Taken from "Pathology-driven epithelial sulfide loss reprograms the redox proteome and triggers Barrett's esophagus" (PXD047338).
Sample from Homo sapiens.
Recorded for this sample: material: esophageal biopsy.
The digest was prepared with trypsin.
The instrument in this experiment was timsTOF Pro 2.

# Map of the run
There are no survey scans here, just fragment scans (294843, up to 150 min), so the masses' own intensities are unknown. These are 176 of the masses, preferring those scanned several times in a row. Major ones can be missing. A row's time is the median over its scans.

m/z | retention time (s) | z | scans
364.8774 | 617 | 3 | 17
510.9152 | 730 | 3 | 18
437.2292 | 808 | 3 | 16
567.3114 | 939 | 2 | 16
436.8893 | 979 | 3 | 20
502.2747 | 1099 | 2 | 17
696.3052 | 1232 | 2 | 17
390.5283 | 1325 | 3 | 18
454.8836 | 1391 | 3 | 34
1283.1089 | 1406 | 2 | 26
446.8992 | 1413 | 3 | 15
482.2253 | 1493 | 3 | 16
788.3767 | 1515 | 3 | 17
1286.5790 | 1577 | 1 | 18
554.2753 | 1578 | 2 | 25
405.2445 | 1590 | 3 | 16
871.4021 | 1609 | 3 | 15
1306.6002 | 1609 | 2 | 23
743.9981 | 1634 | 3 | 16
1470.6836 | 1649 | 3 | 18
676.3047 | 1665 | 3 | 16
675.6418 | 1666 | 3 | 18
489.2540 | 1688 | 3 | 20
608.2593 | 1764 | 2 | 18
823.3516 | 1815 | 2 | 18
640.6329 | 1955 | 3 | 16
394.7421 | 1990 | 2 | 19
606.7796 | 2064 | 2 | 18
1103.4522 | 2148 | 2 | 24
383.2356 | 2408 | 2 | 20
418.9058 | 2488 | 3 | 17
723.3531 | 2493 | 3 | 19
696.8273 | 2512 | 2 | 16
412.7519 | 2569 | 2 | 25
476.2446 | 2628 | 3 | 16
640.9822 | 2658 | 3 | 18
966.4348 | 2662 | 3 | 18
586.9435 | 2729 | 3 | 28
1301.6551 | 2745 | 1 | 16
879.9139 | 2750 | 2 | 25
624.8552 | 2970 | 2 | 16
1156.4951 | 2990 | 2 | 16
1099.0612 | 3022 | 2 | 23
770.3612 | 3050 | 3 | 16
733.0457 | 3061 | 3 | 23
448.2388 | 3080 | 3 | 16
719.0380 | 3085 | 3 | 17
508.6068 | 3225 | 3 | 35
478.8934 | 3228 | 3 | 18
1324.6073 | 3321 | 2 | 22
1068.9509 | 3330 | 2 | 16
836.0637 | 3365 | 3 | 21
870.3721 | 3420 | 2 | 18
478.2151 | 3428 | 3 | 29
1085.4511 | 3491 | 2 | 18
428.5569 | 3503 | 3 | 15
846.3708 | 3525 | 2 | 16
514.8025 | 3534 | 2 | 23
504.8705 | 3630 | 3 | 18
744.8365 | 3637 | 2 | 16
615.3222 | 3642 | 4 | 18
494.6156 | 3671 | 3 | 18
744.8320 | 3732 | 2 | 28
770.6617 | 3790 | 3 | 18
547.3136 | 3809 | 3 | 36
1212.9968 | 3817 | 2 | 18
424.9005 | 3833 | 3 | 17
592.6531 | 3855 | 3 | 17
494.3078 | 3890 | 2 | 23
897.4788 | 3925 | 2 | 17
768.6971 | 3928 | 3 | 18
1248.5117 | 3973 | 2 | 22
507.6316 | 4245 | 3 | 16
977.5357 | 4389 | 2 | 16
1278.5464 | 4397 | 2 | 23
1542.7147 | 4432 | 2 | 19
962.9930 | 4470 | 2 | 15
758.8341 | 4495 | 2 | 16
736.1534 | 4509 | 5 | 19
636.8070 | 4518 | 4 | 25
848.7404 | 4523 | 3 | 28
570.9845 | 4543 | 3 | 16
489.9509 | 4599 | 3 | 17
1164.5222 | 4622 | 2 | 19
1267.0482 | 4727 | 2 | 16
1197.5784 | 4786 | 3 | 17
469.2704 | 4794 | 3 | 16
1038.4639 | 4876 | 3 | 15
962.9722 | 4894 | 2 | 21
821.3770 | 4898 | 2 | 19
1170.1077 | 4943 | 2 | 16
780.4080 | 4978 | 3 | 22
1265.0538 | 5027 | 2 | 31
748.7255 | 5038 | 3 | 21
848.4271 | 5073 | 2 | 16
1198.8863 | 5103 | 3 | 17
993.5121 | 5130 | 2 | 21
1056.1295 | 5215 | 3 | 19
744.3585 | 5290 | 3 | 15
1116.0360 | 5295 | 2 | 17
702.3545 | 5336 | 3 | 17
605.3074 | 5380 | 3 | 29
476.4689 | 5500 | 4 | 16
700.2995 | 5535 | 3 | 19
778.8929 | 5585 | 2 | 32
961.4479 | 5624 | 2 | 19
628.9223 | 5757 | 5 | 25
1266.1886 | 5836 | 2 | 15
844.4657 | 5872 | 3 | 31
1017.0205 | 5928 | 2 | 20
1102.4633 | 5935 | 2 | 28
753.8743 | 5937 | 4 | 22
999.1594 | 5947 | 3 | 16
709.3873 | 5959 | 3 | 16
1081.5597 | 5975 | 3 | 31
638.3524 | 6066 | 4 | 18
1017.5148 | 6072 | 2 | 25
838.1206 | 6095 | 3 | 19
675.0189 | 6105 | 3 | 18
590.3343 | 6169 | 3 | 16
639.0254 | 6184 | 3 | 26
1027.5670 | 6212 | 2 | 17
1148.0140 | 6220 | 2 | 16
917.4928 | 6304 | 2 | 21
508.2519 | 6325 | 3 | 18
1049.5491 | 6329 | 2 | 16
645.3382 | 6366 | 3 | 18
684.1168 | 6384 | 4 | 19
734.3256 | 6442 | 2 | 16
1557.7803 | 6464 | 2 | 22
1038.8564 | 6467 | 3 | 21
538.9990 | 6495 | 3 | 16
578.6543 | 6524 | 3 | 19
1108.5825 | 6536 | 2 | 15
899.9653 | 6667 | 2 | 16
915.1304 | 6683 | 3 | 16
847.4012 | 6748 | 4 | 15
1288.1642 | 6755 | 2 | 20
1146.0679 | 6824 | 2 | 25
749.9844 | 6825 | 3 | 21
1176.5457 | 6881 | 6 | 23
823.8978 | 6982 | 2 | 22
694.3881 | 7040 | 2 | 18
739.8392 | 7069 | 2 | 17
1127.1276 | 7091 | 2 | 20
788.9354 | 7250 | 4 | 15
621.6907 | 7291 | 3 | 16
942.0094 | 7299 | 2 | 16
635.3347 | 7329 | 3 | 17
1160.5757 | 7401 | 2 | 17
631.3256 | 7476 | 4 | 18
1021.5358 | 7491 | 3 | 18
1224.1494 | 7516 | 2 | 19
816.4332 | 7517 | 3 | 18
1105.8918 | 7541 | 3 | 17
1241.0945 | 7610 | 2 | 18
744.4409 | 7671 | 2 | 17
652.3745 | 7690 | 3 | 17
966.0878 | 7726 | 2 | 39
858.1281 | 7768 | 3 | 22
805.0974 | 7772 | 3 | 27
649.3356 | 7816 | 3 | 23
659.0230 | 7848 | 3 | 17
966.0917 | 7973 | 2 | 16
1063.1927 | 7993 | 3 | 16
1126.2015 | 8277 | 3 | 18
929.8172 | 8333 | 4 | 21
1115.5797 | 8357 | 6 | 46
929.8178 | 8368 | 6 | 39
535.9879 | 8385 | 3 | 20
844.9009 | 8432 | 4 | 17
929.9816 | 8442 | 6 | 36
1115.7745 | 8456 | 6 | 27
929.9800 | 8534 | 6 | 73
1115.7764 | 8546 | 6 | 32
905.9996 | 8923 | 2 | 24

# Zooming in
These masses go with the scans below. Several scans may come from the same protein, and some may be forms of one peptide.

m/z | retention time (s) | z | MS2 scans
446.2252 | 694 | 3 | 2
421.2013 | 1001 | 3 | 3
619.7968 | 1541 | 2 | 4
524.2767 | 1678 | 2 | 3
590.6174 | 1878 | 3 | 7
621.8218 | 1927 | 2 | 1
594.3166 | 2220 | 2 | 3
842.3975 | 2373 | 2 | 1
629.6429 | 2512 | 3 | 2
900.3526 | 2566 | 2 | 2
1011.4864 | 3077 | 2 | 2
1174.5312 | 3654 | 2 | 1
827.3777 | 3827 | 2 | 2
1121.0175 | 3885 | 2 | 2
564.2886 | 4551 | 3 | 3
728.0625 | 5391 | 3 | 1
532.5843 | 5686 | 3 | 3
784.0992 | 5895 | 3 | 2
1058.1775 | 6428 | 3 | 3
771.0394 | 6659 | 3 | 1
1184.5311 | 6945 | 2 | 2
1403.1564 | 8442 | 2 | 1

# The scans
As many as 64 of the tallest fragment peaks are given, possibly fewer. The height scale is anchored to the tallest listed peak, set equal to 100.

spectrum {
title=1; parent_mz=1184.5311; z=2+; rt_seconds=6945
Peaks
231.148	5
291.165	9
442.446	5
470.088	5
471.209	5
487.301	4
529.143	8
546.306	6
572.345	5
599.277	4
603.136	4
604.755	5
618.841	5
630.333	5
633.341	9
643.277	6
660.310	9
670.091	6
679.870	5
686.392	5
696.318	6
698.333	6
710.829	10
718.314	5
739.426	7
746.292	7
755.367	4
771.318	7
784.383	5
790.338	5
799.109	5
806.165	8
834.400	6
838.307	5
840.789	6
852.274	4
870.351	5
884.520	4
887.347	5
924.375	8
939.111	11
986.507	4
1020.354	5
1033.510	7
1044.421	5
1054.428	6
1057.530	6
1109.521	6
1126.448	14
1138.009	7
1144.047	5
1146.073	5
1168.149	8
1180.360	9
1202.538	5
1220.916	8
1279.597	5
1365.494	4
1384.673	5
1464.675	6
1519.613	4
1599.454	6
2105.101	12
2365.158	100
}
Peptide matches:
- TAAGSSWEDPSLLEWDADDFR (60%)
- none of these (40%)
From: RNA-binding protein 42 (RBM42, Q9BTD8), if the peptide is right
Peak annotations:
mz,ion
643.277,b7-H2O+
790.338,b8+
887.347,b9-H2O+
924.375,y7+
1054.428,y18-NH3++
1202.538,b12+
1279.597,y10+

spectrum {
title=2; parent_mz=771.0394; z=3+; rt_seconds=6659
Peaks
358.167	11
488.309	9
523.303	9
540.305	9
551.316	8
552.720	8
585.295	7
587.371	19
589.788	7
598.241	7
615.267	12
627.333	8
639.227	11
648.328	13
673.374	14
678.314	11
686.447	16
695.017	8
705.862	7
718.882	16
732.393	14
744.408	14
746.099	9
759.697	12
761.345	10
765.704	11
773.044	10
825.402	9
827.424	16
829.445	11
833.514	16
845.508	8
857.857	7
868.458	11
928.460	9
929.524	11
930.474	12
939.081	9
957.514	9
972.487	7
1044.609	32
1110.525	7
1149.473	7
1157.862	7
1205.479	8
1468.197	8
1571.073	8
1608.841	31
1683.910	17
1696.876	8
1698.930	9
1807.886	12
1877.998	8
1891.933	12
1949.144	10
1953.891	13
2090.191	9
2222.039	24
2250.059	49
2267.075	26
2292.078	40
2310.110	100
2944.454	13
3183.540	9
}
Peptide matches:
- VEEQEPELTSTPNFVVEVIK plus an aluminium ion in place of three protons (+23.958 Da), site not determined (40%)
- none of these (60%)
From: Complement component 1 Q subcomponent-binding protein, mitochondrial (C1QBP, Q07021), if the peptide is right
Peak annotations:
mz,ion
488.309,y4+
587.371,y5+
598.241,b5-NH3+
615.267,b5+
686.447,y6+
695.017,y18+++
833.514,y7+
1044.609,y9+
1696.876,y15+

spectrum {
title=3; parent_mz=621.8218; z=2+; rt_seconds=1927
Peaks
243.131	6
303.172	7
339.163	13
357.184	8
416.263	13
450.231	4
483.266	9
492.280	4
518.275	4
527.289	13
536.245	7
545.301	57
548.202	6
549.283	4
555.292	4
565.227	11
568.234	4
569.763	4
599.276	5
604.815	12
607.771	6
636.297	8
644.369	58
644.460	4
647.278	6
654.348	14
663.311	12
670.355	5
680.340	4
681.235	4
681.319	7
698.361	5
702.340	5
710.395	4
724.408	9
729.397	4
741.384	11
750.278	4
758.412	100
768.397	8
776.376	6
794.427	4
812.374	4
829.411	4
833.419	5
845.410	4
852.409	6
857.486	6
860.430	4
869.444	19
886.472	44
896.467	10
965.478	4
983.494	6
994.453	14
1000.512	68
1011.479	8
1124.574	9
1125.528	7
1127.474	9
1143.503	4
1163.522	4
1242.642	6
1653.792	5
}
Peptide matches:
- EINQNVEIQR (99%)
From: Protein bicaudal D homolog 2 (BICD2, Q8TD16)
Peak annotations:
mz,ion
243.131,b2+
303.172,y2+
339.163,b3-H2O+
416.263,y3+
527.289,y4-H2O+
545.301,y4+
599.276,b5+
644.369,y5+
680.340,b6-H2O+
681.319,b6-NH3+
741.384,y6-NH3+
758.412,y6+
869.444,y7-NH3+
886.472,y7+
983.494,y8-NH3+
1000.512,y8+
1242.642,precursor+

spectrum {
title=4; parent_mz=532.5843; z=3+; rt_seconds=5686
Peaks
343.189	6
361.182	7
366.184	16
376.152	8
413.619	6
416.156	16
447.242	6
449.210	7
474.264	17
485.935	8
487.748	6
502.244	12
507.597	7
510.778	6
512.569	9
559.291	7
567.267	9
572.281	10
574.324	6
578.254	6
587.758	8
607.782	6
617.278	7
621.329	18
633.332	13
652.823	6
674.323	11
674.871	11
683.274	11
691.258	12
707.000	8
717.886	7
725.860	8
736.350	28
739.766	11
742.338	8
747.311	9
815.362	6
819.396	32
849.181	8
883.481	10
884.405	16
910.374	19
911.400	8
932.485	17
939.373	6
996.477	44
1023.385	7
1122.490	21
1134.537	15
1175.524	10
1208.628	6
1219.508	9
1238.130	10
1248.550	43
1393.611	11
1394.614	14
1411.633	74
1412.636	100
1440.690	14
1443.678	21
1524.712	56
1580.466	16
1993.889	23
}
Peptide matches:
- ALYDHLM[+15.9949]DFLADR (99%)
From: Complement component 1 Q subcomponent-binding protein, mitochondrial (C1QBP, Q07021)
Peak annotations:
mz,ion
361.182,y3+
376.152,internal LM[+15.9949]D
416.156,internal YDH
474.264,y4+
567.267,y9++
621.329,y5+
736.350,y6+
819.396,y7-CH4SO+
996.477,y8+
1122.490,b9+
1248.550,y10+
1393.611,y11-H2O+
1394.614,y11-NH3+
1411.633,y11+
1412.636,y11+ M+1
1524.712,y12+

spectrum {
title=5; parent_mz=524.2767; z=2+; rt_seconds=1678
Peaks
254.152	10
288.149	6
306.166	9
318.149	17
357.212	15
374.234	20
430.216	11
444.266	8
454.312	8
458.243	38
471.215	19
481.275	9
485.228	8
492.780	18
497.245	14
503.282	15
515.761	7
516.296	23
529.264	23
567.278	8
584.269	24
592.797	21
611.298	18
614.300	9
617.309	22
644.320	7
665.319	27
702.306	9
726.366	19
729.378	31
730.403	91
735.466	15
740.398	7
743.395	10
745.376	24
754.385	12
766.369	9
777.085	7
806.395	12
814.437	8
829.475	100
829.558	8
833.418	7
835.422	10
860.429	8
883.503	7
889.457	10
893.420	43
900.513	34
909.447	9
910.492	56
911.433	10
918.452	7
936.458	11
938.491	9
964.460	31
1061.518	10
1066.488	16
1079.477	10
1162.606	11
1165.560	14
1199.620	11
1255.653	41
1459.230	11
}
Peptide matches:
- M[+15.9949]AVLNEQVK (99%)
From: Nuclear autoantigenic sperm protein (NASP, P49321)
Peak annotations:
mz,ion
318.149,b3+
357.212,y3-NH3+
374.234,y3+
471.215,internal NEQV
481.275,b5-CH4SO+
503.282,y4+
515.761,precursor-NH3++
730.403,y6+
829.475,y7+
883.503,y8-NH3+
900.513,y8+

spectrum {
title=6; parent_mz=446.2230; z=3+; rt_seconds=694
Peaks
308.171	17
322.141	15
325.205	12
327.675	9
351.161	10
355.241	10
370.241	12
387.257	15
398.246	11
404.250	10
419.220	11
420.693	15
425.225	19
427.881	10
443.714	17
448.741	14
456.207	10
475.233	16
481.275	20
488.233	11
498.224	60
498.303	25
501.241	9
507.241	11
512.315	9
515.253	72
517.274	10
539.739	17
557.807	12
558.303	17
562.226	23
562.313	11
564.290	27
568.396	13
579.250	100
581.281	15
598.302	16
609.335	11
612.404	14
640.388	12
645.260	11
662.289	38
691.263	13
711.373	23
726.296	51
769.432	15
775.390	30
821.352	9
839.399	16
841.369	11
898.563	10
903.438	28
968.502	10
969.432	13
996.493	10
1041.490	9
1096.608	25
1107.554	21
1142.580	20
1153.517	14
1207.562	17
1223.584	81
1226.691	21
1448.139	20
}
Peptide matches:
- LKQQLM[+15.9949]QM[+15.9949]ER (90%)
From: Protein bicaudal D homolog 2 (BICD2, Q8TD16)
Peak annotations:
mz,ion
370.241,b3+
481.275,b4-NH3+
498.303,b4+
515.253,y4-CH4SO+
539.739,y8-NH3++
562.226,y4-NH3+
579.250,y4+
662.289,y5-CH4SO+
726.296,y5+
821.352,y6-H2O+
903.438,y7-CH4SO+
1223.584,y9+

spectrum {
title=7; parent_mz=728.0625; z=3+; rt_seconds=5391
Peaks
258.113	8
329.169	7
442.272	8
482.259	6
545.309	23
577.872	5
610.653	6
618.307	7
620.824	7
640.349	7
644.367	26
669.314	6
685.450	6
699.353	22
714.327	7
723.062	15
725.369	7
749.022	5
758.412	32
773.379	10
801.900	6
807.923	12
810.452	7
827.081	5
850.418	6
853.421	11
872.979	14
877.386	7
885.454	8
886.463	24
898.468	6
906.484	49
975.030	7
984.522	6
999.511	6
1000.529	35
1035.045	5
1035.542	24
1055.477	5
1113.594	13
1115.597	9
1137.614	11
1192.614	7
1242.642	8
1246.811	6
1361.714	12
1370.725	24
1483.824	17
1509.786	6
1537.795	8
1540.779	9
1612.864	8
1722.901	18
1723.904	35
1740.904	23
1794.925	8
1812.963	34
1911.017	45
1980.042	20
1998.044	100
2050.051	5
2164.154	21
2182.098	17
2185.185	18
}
Against scan 3, the neutral mass is about 939.54 Da heavier. Recurring here: that scan's y4+, y5+, y6+, y7+ and y8+.
Peptide matches:
- LASVAQELKEINQNVEIQR (99%)
From: Protein bicaudal D homolog 2 (BICD2, Q8TD16)
Peak annotations:
mz,ion
442.272,b5+
545.309,y4+
640.349,b12-NH3++
644.367,y5+
699.353,b7+
758.412,y6+
810.452,b15-H2O++
886.463,y7+
906.484,y15++
999.511,y17++
1000.529,y8+
1035.045,y18++
1113.594,y9+
1242.642,y10+
1370.725,y11+
1483.824,y12+
1612.864,y13+
1722.901,y14-H2O+
1723.904,y14-NH3+
1740.904,y14+
1794.925,y15-NH3+
1911.017,y16+
1980.042,y17-H2O+
1998.044,y17+

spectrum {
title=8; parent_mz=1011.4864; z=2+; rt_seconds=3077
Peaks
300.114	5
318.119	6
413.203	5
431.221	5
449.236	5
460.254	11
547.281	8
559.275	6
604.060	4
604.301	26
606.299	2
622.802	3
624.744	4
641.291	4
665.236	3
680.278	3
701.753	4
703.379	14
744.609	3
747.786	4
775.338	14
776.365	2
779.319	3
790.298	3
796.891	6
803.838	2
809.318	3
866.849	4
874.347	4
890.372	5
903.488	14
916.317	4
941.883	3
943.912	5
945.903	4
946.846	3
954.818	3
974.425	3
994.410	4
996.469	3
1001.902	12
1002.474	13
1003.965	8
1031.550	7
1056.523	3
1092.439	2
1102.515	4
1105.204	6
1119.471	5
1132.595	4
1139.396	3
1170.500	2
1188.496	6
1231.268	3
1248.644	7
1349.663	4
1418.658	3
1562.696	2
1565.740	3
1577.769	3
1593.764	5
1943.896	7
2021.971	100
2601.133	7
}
Peptide matches:
- SETIQDTDTQSLVGSPSTR (99%)
From: Rho guanine nucleotide exchange factor 12 (ARHGEF12, Q9NZN5)
Peak annotations:
mz,ion
300.114,b3-H2O+
413.203,b4-H2O+
431.221,b4+
460.254,y4+
547.281,y5+
559.275,b5+
604.301,y6+
703.379,y7+
775.338,b7+
890.372,b8+
903.488,y9+
1002.474,precursor-H2O++
1031.550,y10+
1119.471,b10+
1132.595,y11+
1188.496,b11-H2O+
1418.658,b13+
1562.696,b15+
2021.971,precursor+

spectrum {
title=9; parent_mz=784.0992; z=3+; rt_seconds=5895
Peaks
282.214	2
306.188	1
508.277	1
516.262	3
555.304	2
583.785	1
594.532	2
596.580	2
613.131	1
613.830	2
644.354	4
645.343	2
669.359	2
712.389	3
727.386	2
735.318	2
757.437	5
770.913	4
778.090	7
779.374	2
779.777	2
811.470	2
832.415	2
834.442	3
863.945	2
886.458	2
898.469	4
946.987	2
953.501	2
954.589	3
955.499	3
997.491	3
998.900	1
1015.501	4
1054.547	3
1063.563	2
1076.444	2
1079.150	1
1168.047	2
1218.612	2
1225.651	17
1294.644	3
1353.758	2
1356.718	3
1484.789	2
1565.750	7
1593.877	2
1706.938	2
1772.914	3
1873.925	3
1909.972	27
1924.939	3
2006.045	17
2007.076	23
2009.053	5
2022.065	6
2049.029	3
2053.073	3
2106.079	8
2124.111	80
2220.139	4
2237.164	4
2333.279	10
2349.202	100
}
Peptide matches:
- LITINQQWKPIEELQNVQR (99%)
From: Normal mucosa of esophagus-specific gene 1 protein (NMES1, Q9C002)
Peak annotations:
mz,ion
644.354,y5+
757.437,y6+
778.090,precursor-H2O+++
811.470,b7+
834.442,y13++
886.458,y7+
898.469,y14++
946.987,y15-NH3++
955.499,y15++
997.491,y8-H2O+
1015.501,y8+
1225.651,y10+
1353.758,y11+
1593.877,b13+
1706.938,b14+
1909.972,y15+
2006.045,y16-NH3+
2106.079,y17-H2O+
2124.111,y17+
2220.139,y18-NH3+
2237.164,y18+

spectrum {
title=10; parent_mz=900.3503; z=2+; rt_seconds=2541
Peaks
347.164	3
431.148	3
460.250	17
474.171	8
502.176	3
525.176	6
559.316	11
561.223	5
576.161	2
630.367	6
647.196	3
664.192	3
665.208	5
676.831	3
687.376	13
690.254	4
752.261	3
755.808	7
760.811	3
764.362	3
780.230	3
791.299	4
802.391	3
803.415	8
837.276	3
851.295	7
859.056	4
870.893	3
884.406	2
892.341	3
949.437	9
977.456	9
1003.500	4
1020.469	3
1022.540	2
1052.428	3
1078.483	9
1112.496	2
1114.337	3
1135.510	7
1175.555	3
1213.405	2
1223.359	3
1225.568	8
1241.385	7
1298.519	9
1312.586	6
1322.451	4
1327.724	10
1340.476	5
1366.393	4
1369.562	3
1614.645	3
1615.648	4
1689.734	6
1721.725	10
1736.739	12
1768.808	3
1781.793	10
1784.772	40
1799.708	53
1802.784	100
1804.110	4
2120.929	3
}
Peptide matches:
- DAEDAM[+31.9898]DAM[+15.9949]DGAVLDGR (90%)
From: Serine/arginine-rich splicing factor 2 (SRSF2, Q01130)
Peak annotations:
mz,ion
347.164,y3+
431.148,b4+
460.250,y4+
502.176,b5+
559.316,y5+
630.367,y6+
647.196,b6-H2O+
665.208,b6+
687.376,y7+
780.230,b7+
802.391,y8+
949.437,y9+
1020.469,y10+
1135.510,y11+
1223.359,b12-H2O+
1241.385,b12+
1298.519,y12+
1322.451,b13-H2O+
1340.476,b13+
1369.562,y13+
1799.708,precursor+

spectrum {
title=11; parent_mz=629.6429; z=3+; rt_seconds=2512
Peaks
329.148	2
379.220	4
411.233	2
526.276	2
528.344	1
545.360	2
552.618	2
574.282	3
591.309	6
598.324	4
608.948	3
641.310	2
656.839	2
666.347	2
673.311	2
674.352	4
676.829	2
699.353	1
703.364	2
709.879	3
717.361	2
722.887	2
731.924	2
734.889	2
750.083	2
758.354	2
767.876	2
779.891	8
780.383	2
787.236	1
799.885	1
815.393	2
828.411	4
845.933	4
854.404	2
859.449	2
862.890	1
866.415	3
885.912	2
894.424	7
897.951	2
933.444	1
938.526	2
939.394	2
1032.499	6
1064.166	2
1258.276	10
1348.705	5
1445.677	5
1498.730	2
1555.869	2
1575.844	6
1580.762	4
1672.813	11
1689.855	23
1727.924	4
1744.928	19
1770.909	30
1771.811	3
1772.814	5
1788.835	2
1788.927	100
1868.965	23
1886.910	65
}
Peptide matches:
- VDNLTYRTS[+79.9663]PDTLRR (85%)
- VDNLTYRT[+79.9663]SPDTLRR (5%)
- VDNLT[+79.9663]YRTSPDTLRR (5%)
The doubt is over which residue is modified.
From: Serine/arginine-rich splicing factor 2 (SRSF2, Q01130)
Peak annotations, taking the likeliest candidate:
mz,ion
329.148,b3+
379.220,y6++
545.360,y4+
673.311,b12-H3PO4++
674.352,y11-H3PO4++
779.891,y12++
828.411,y13-NH3++
885.912,y14-NH3++
894.424,y14++
1032.499,b9-H3PO4+
1445.677,y11+
1672.813,y13+
1689.855,y14-H3PO4+
1886.910,precursor+

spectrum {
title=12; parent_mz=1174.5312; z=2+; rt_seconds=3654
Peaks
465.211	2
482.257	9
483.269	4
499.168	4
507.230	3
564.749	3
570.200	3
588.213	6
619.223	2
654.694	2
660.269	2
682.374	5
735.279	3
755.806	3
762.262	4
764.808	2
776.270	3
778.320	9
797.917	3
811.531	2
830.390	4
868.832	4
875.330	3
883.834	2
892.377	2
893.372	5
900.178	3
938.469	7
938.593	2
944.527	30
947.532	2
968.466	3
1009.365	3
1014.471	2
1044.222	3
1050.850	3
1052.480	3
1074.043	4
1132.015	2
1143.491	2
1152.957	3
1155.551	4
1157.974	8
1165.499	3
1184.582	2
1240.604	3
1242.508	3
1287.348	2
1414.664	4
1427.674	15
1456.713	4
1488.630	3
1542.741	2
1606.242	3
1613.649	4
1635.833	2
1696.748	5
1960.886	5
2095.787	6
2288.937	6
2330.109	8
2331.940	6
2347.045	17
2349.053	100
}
Peptide matches:
- EEEEAFASSQSSQGAQSLTFSK (90%)
From: Rab5 GDP/GTP exchange factor (RABGEF1, Q9UJ41)
Peak annotations:
mz,ion
482.257,y4+
499.168,b4-H2O+
570.200,b5-H2O+
588.213,b5+
682.374,y6+
735.279,b6+
875.330,b8-H2O+
1165.499,precursor-H2O++
1240.604,y12+
1542.741,y15+
1960.886,y19+

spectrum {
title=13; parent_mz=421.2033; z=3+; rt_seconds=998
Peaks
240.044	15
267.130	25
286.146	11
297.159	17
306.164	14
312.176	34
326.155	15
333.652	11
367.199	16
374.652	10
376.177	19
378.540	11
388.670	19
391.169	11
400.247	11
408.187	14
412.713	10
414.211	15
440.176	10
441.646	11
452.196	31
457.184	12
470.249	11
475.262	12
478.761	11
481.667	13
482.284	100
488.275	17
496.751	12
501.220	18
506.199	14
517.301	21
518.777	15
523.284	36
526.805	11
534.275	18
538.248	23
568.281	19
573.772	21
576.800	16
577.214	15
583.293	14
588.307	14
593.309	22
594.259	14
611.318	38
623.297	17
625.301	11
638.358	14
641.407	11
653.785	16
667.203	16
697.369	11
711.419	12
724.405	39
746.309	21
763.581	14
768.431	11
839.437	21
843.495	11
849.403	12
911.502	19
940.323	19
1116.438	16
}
Peptide matches:
- M[+15.9949]M[+15.9949]KDLEGLHR (99%)
From: Stromal interaction molecule 1 (STIM1, Q13586)
Peak annotations:
mz,ion
297.159,y5-H2O++
306.164,y5++
312.176,y2+
475.262,y8-H2O++
482.284,y4+
593.309,y5-H2O+
611.318,y5+
724.405,y6+
839.437,y7+

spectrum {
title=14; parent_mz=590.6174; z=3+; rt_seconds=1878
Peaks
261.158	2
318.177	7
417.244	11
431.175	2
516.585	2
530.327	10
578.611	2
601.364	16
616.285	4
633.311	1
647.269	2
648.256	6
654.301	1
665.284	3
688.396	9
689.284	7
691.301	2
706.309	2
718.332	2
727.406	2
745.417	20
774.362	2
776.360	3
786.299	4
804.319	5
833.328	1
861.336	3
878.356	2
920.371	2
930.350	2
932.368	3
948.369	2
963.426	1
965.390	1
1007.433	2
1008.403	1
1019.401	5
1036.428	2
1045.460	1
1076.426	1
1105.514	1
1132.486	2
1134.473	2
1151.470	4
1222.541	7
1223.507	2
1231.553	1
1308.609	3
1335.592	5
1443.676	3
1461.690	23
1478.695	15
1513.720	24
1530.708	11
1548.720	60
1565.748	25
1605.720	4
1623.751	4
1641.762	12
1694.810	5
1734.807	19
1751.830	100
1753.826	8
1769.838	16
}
Peptide matches:
- FGSDGAWVEVTLTEMK (15%)
- AAM[+15.9949]ASRTFEDSSRAPR picked at isotope +1 (15%)
- none of these (70%)
Different peptides fit this precursor.
From: PiggyBac transposable element-derived protein 5 (PGBD5, Q8N414), if the peptide is right
Peak annotations, taking the likeliest candidate:
mz,ion
774.362,y14-H2O++
1461.690,y13-NH3+
1478.695,y13+
1548.720,y14-NH3+
1565.748,y14+
1605.720,b15-H2O+
1623.751,b15+
1769.838,precursor+

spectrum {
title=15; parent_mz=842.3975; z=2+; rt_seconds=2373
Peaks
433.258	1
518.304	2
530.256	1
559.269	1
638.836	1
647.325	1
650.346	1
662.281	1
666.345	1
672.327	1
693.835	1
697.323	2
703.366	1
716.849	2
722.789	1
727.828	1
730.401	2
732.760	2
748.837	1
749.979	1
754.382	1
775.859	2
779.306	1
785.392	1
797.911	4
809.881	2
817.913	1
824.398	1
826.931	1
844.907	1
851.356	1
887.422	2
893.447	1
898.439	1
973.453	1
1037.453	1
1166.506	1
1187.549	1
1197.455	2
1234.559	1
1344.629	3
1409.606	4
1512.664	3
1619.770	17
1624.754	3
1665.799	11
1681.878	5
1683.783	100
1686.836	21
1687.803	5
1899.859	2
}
Peptide matches:
- KFLEESVSM[+15.9949]SPEER (90%)
From: Ubiquitin carboxyl-terminal hydrolase isozyme L3 (UCHL3, P15374)
Peak annotations:
mz,ion
518.304,b4+
530.256,y4+
851.356,y7+
973.453,y9-CH4SO+
1037.453,y9+
1166.506,y10+
1234.559,b11-NH3+
1344.629,y12-CH4SO+
1683.783,precursor+

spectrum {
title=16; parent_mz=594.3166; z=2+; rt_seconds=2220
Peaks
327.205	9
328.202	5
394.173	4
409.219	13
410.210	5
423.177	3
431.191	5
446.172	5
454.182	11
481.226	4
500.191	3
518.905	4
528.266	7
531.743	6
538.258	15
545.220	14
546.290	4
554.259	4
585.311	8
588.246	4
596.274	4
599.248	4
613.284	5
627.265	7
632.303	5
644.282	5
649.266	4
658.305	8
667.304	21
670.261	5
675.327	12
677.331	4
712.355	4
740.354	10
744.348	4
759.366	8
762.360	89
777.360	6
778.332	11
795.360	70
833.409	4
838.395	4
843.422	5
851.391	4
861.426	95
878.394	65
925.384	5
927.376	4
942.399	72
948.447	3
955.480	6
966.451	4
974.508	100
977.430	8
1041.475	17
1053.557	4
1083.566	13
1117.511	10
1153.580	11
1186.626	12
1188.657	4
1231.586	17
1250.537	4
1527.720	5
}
Peptide matches:
- NVLVSEDNVAK (99%)
From: Tyrosine-protein kinase CSK (CSK, P41240)
Peak annotations:
mz,ion
327.205,b3+
546.290,y5+
585.311,precursor-H2O++
658.305,y6-NH3+
675.327,y6+
744.348,y7-H2O+
762.360,y7+
843.422,y8-H2O+
861.426,y8+
974.508,y9+
Probable co-eluting peptide: FVM[+15.9949]QEEFSR (2+), giving y3+ 409.219, y4+ 538.258, y5+ 667.304, y6+ 795.360, y7+ 942.399

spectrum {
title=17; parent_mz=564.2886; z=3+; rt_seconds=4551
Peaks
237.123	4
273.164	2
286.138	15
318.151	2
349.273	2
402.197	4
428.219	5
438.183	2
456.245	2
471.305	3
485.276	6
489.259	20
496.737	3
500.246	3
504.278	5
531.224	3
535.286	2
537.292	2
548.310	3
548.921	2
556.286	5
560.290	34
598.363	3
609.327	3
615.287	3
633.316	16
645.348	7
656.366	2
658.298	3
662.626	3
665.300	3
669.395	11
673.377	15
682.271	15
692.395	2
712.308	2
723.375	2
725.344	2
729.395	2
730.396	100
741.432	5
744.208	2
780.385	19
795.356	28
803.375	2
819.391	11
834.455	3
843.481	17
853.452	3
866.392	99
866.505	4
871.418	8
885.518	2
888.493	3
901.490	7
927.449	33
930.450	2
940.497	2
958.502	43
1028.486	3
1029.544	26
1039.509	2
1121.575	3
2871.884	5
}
Peptide matches:
- LQDLYM[+15.9949]ALQAFSFK (50%)
- none of these (50%)
From: ATP-dependent RNA helicase DHX29 (DHX29, Q7Z478), if the peptide is right
Peak annotations:
mz,ion
456.245,y8++
633.316,b5+
725.344,y12++
780.385,y13-H2O++
Probable co-eluting peptide: VADIGLAAWGR (2+), giving b3+ 286.138, y4+ 489.259, y5+ 560.290, y6+ 673.377, y7+ 730.396, y8+ 843.481, y10+ 1029.544

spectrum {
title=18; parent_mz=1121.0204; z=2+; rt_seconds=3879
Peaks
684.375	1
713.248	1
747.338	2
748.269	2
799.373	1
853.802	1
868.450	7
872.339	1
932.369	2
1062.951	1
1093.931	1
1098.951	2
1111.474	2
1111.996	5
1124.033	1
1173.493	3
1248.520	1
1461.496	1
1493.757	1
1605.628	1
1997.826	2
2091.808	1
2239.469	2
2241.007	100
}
Peptide matches:
- ADGGTGDSSPSPGSSLPSPLSDPR (60%)
- none of these (40%)
From: Protein bicaudal D homolog 2 (BICD2, Q8TD16), if the peptide is right
Peak annotations:
mz,ion
684.375,y6+
748.269,b9+
868.450,y8+
932.369,b11+
1111.996,precursor-H2O++
1493.757,y15+

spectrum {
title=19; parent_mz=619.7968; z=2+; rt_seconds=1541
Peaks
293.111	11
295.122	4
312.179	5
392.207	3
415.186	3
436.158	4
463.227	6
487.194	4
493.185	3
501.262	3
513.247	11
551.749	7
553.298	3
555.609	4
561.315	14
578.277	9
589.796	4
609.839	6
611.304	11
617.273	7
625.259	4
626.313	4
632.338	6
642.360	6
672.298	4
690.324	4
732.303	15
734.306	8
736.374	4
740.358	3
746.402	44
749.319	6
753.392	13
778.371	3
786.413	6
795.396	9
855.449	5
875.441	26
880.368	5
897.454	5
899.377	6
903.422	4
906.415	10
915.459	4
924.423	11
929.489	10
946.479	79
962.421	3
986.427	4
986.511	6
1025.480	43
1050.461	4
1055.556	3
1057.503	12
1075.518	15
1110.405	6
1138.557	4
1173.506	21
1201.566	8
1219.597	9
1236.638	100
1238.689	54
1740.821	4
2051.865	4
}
Peptide matches:
- YEAEGQALTEK (99%)
From: Protein bicaudal D homolog 2 (BICD2, Q8TD16)
Peak annotations:
mz,ion
293.111,b2+
493.185,b4+
561.315,y5+
746.402,y7+
749.319,b7+
875.441,y8+
946.479,y9+
1057.503,y10-H2O+
1075.518,y10+

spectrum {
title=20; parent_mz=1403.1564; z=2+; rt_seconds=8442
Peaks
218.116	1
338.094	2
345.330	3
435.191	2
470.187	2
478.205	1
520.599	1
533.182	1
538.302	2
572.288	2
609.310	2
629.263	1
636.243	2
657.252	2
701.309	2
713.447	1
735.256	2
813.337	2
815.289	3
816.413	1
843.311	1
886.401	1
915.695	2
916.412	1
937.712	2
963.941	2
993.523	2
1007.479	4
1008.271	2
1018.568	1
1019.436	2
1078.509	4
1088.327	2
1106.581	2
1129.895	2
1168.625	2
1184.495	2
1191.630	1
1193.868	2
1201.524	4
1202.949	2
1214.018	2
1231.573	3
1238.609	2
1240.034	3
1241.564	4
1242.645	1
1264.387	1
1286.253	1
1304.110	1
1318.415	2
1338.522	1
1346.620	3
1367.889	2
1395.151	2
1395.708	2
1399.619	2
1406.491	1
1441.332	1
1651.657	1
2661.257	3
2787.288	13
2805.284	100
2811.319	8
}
Peptide matches:
- SLQENEEEEIGNLELAWDM[+15.9949]LDLAK (60%)
- none of these (40%)
From: Nuclear autoantigenic sperm protein (NASP, P49321), if the peptide is right
Peak annotations:
mz,ion
701.309,b6+
813.337,b7-NH3+
1007.479,y8+
1078.509,y9+
1184.495,b10-NH3+
1191.630,y10+
1201.524,b10+

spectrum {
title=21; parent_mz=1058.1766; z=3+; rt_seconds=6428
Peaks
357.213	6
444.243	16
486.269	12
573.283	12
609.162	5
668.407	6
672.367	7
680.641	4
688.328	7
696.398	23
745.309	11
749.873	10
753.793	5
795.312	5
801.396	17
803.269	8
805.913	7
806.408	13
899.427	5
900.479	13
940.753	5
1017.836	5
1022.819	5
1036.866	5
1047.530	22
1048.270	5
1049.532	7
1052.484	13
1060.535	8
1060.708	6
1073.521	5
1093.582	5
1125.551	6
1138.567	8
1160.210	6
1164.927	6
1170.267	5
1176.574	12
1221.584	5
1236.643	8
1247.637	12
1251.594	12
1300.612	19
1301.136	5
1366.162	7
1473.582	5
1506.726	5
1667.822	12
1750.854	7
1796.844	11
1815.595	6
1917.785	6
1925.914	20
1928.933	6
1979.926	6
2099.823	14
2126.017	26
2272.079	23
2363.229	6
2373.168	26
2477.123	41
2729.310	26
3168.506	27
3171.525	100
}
Peptide matches:
- RSLEPLPSSGPDFGGLGEEAEFVEVEPEAK (90%)
From: Sorting and assembly machinery component 50 homolog (SAMM50, Q9Y512)
Peak annotations:
mz,ion
444.243,y4+
486.269,b4+
573.283,y5+
668.407,a6+
672.367,y6+
696.398,b6+
801.396,y7+
805.913,b16++
806.408,b16++ M+1
900.479,y8+
1047.530,y9+
1176.574,y10+
1236.643,b12+
1247.637,y11+
1300.612,b25++
1667.822,b17+
1925.914,b19+
1979.926,b20-NH3+
2126.017,b21+
2477.123,y24+
2729.310,b26+

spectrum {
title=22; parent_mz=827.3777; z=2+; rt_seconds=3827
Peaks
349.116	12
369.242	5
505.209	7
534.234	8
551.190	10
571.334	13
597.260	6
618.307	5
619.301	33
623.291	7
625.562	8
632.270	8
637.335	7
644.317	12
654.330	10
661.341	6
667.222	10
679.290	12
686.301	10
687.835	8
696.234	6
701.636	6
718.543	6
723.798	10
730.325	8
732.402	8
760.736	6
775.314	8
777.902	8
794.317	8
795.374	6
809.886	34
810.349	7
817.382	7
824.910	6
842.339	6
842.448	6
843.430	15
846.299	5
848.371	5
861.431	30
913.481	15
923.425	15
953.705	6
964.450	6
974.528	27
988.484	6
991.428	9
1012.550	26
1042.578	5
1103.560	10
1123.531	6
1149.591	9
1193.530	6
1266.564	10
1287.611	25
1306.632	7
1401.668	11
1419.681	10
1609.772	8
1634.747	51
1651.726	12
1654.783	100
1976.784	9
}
Peptide matches:
- M[+15.9949]SGGW[+15.9949]ELELNGTEAK (90%)
From: Complement component 1 Q subcomponent-binding protein, mitochondrial (C1QBP, Q07021)
Peak annotations:
mz,ion
349.116,b4+
551.190,b5+
619.301,y6+
644.317,y11-H2O++
732.402,y7+
775.314,b7-H2O+
795.374,precursor-CH4SO++
843.430,y8-H2O+
861.431,y8+
974.528,y9+
1103.560,y10+
1287.611,y11-H2O+
1401.668,y13-H2O+
1419.681,y13+

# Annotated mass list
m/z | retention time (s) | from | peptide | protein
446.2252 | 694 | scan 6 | LKQQLM[+15.9949]QM[+15.9949]ER | BICD2
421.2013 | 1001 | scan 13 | M[+15.9949]M[+15.9949]KDLEGLHR | STIM1
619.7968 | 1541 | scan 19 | YEAEGQALTEK | BICD2
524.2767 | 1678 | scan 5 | M[+15.9949]AVLNEQVK | NASP
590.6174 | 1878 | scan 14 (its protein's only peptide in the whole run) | FGSDGAWVEVTLTEMK (only a guess) | PGBD5, if the peptide is right (rests on one peptide)
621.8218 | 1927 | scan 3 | EINQNVEIQR | BICD2
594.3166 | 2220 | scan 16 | NVLVSEDNVAK | CSK
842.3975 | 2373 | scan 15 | KFLEESVSM[+15.9949]SPEER | UCHL3
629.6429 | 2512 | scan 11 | VDNLTYRTS[+79.9663]PDTLRR (site uncertain) | SRSF2
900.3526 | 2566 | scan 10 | DAEDAM[+31.9898]DAM[+15.9949]DGAVLDGR | SRSF2
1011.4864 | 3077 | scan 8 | SETIQDTDTQSLVGSPSTR | ARHGEF12
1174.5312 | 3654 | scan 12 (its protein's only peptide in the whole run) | EEEEAFASSQSSQGAQSLTFSK | RABGEF1 (rests on one peptide)
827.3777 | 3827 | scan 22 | M[+15.9949]SGGW[+15.9949]ELELNGTEAK | C1QBP
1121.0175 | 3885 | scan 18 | ADGGTGDSSPSPGSSLPSPLSDPR (uncertain) | BICD2, if the peptide is right
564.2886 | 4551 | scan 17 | LQDLYM[+15.9949]ALQAFSFK (uncertain) | DHX29, if the peptide is right
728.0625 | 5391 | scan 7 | LASVAQELKEINQNVEIQR | BICD2
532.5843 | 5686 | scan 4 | ALYDHLM[+15.9949]DFLADR | C1QBP
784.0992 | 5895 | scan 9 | LITINQQWKPIEELQNVQR | NMES1
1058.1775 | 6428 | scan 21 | RSLEPLPSSGPDFGGLGEEAEFVEVEPEAK | SAMM50
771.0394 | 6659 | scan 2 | VEEQEPELTSTPNFVVEVIK, carrying an aluminium ion in place of three protons (+23.958 Da) at an undetermined site (only a guess) | C1QBP, if the peptide is right
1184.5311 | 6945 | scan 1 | TAAGSSWEDPSLLEWDADDFR (uncertain) | RBM42, if the peptide is right
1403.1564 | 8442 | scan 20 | SLQENEEEEIGNLELAWDM[+15.9949]LDLAK (uncertain) | NASP, if the peptide is right

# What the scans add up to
- Scans 3, 6, 7 and 19: 4 peptides of Protein bicaudal D homolog 2 (BICD2, Q8TD16). These scans cover residues 142-160, 348-357 and 474-484 of its 824 residues. Scan 18 may belong here too.
- Scans 4 and 22: 2 peptides of Complement component 1 Q subcomponent-binding protein, mitochondrial (C1QBP, Q07021). These scans cover residues 105-119 and 234-246 of its 282 residues. Scan 2 may belong here too.
- Scans 10 and 11: 2 peptides of Serine/arginine-rich splicing factor 2 (SRSF2, Q01130). These scans cover residues 18-32 and 67-83 of its 221 residues.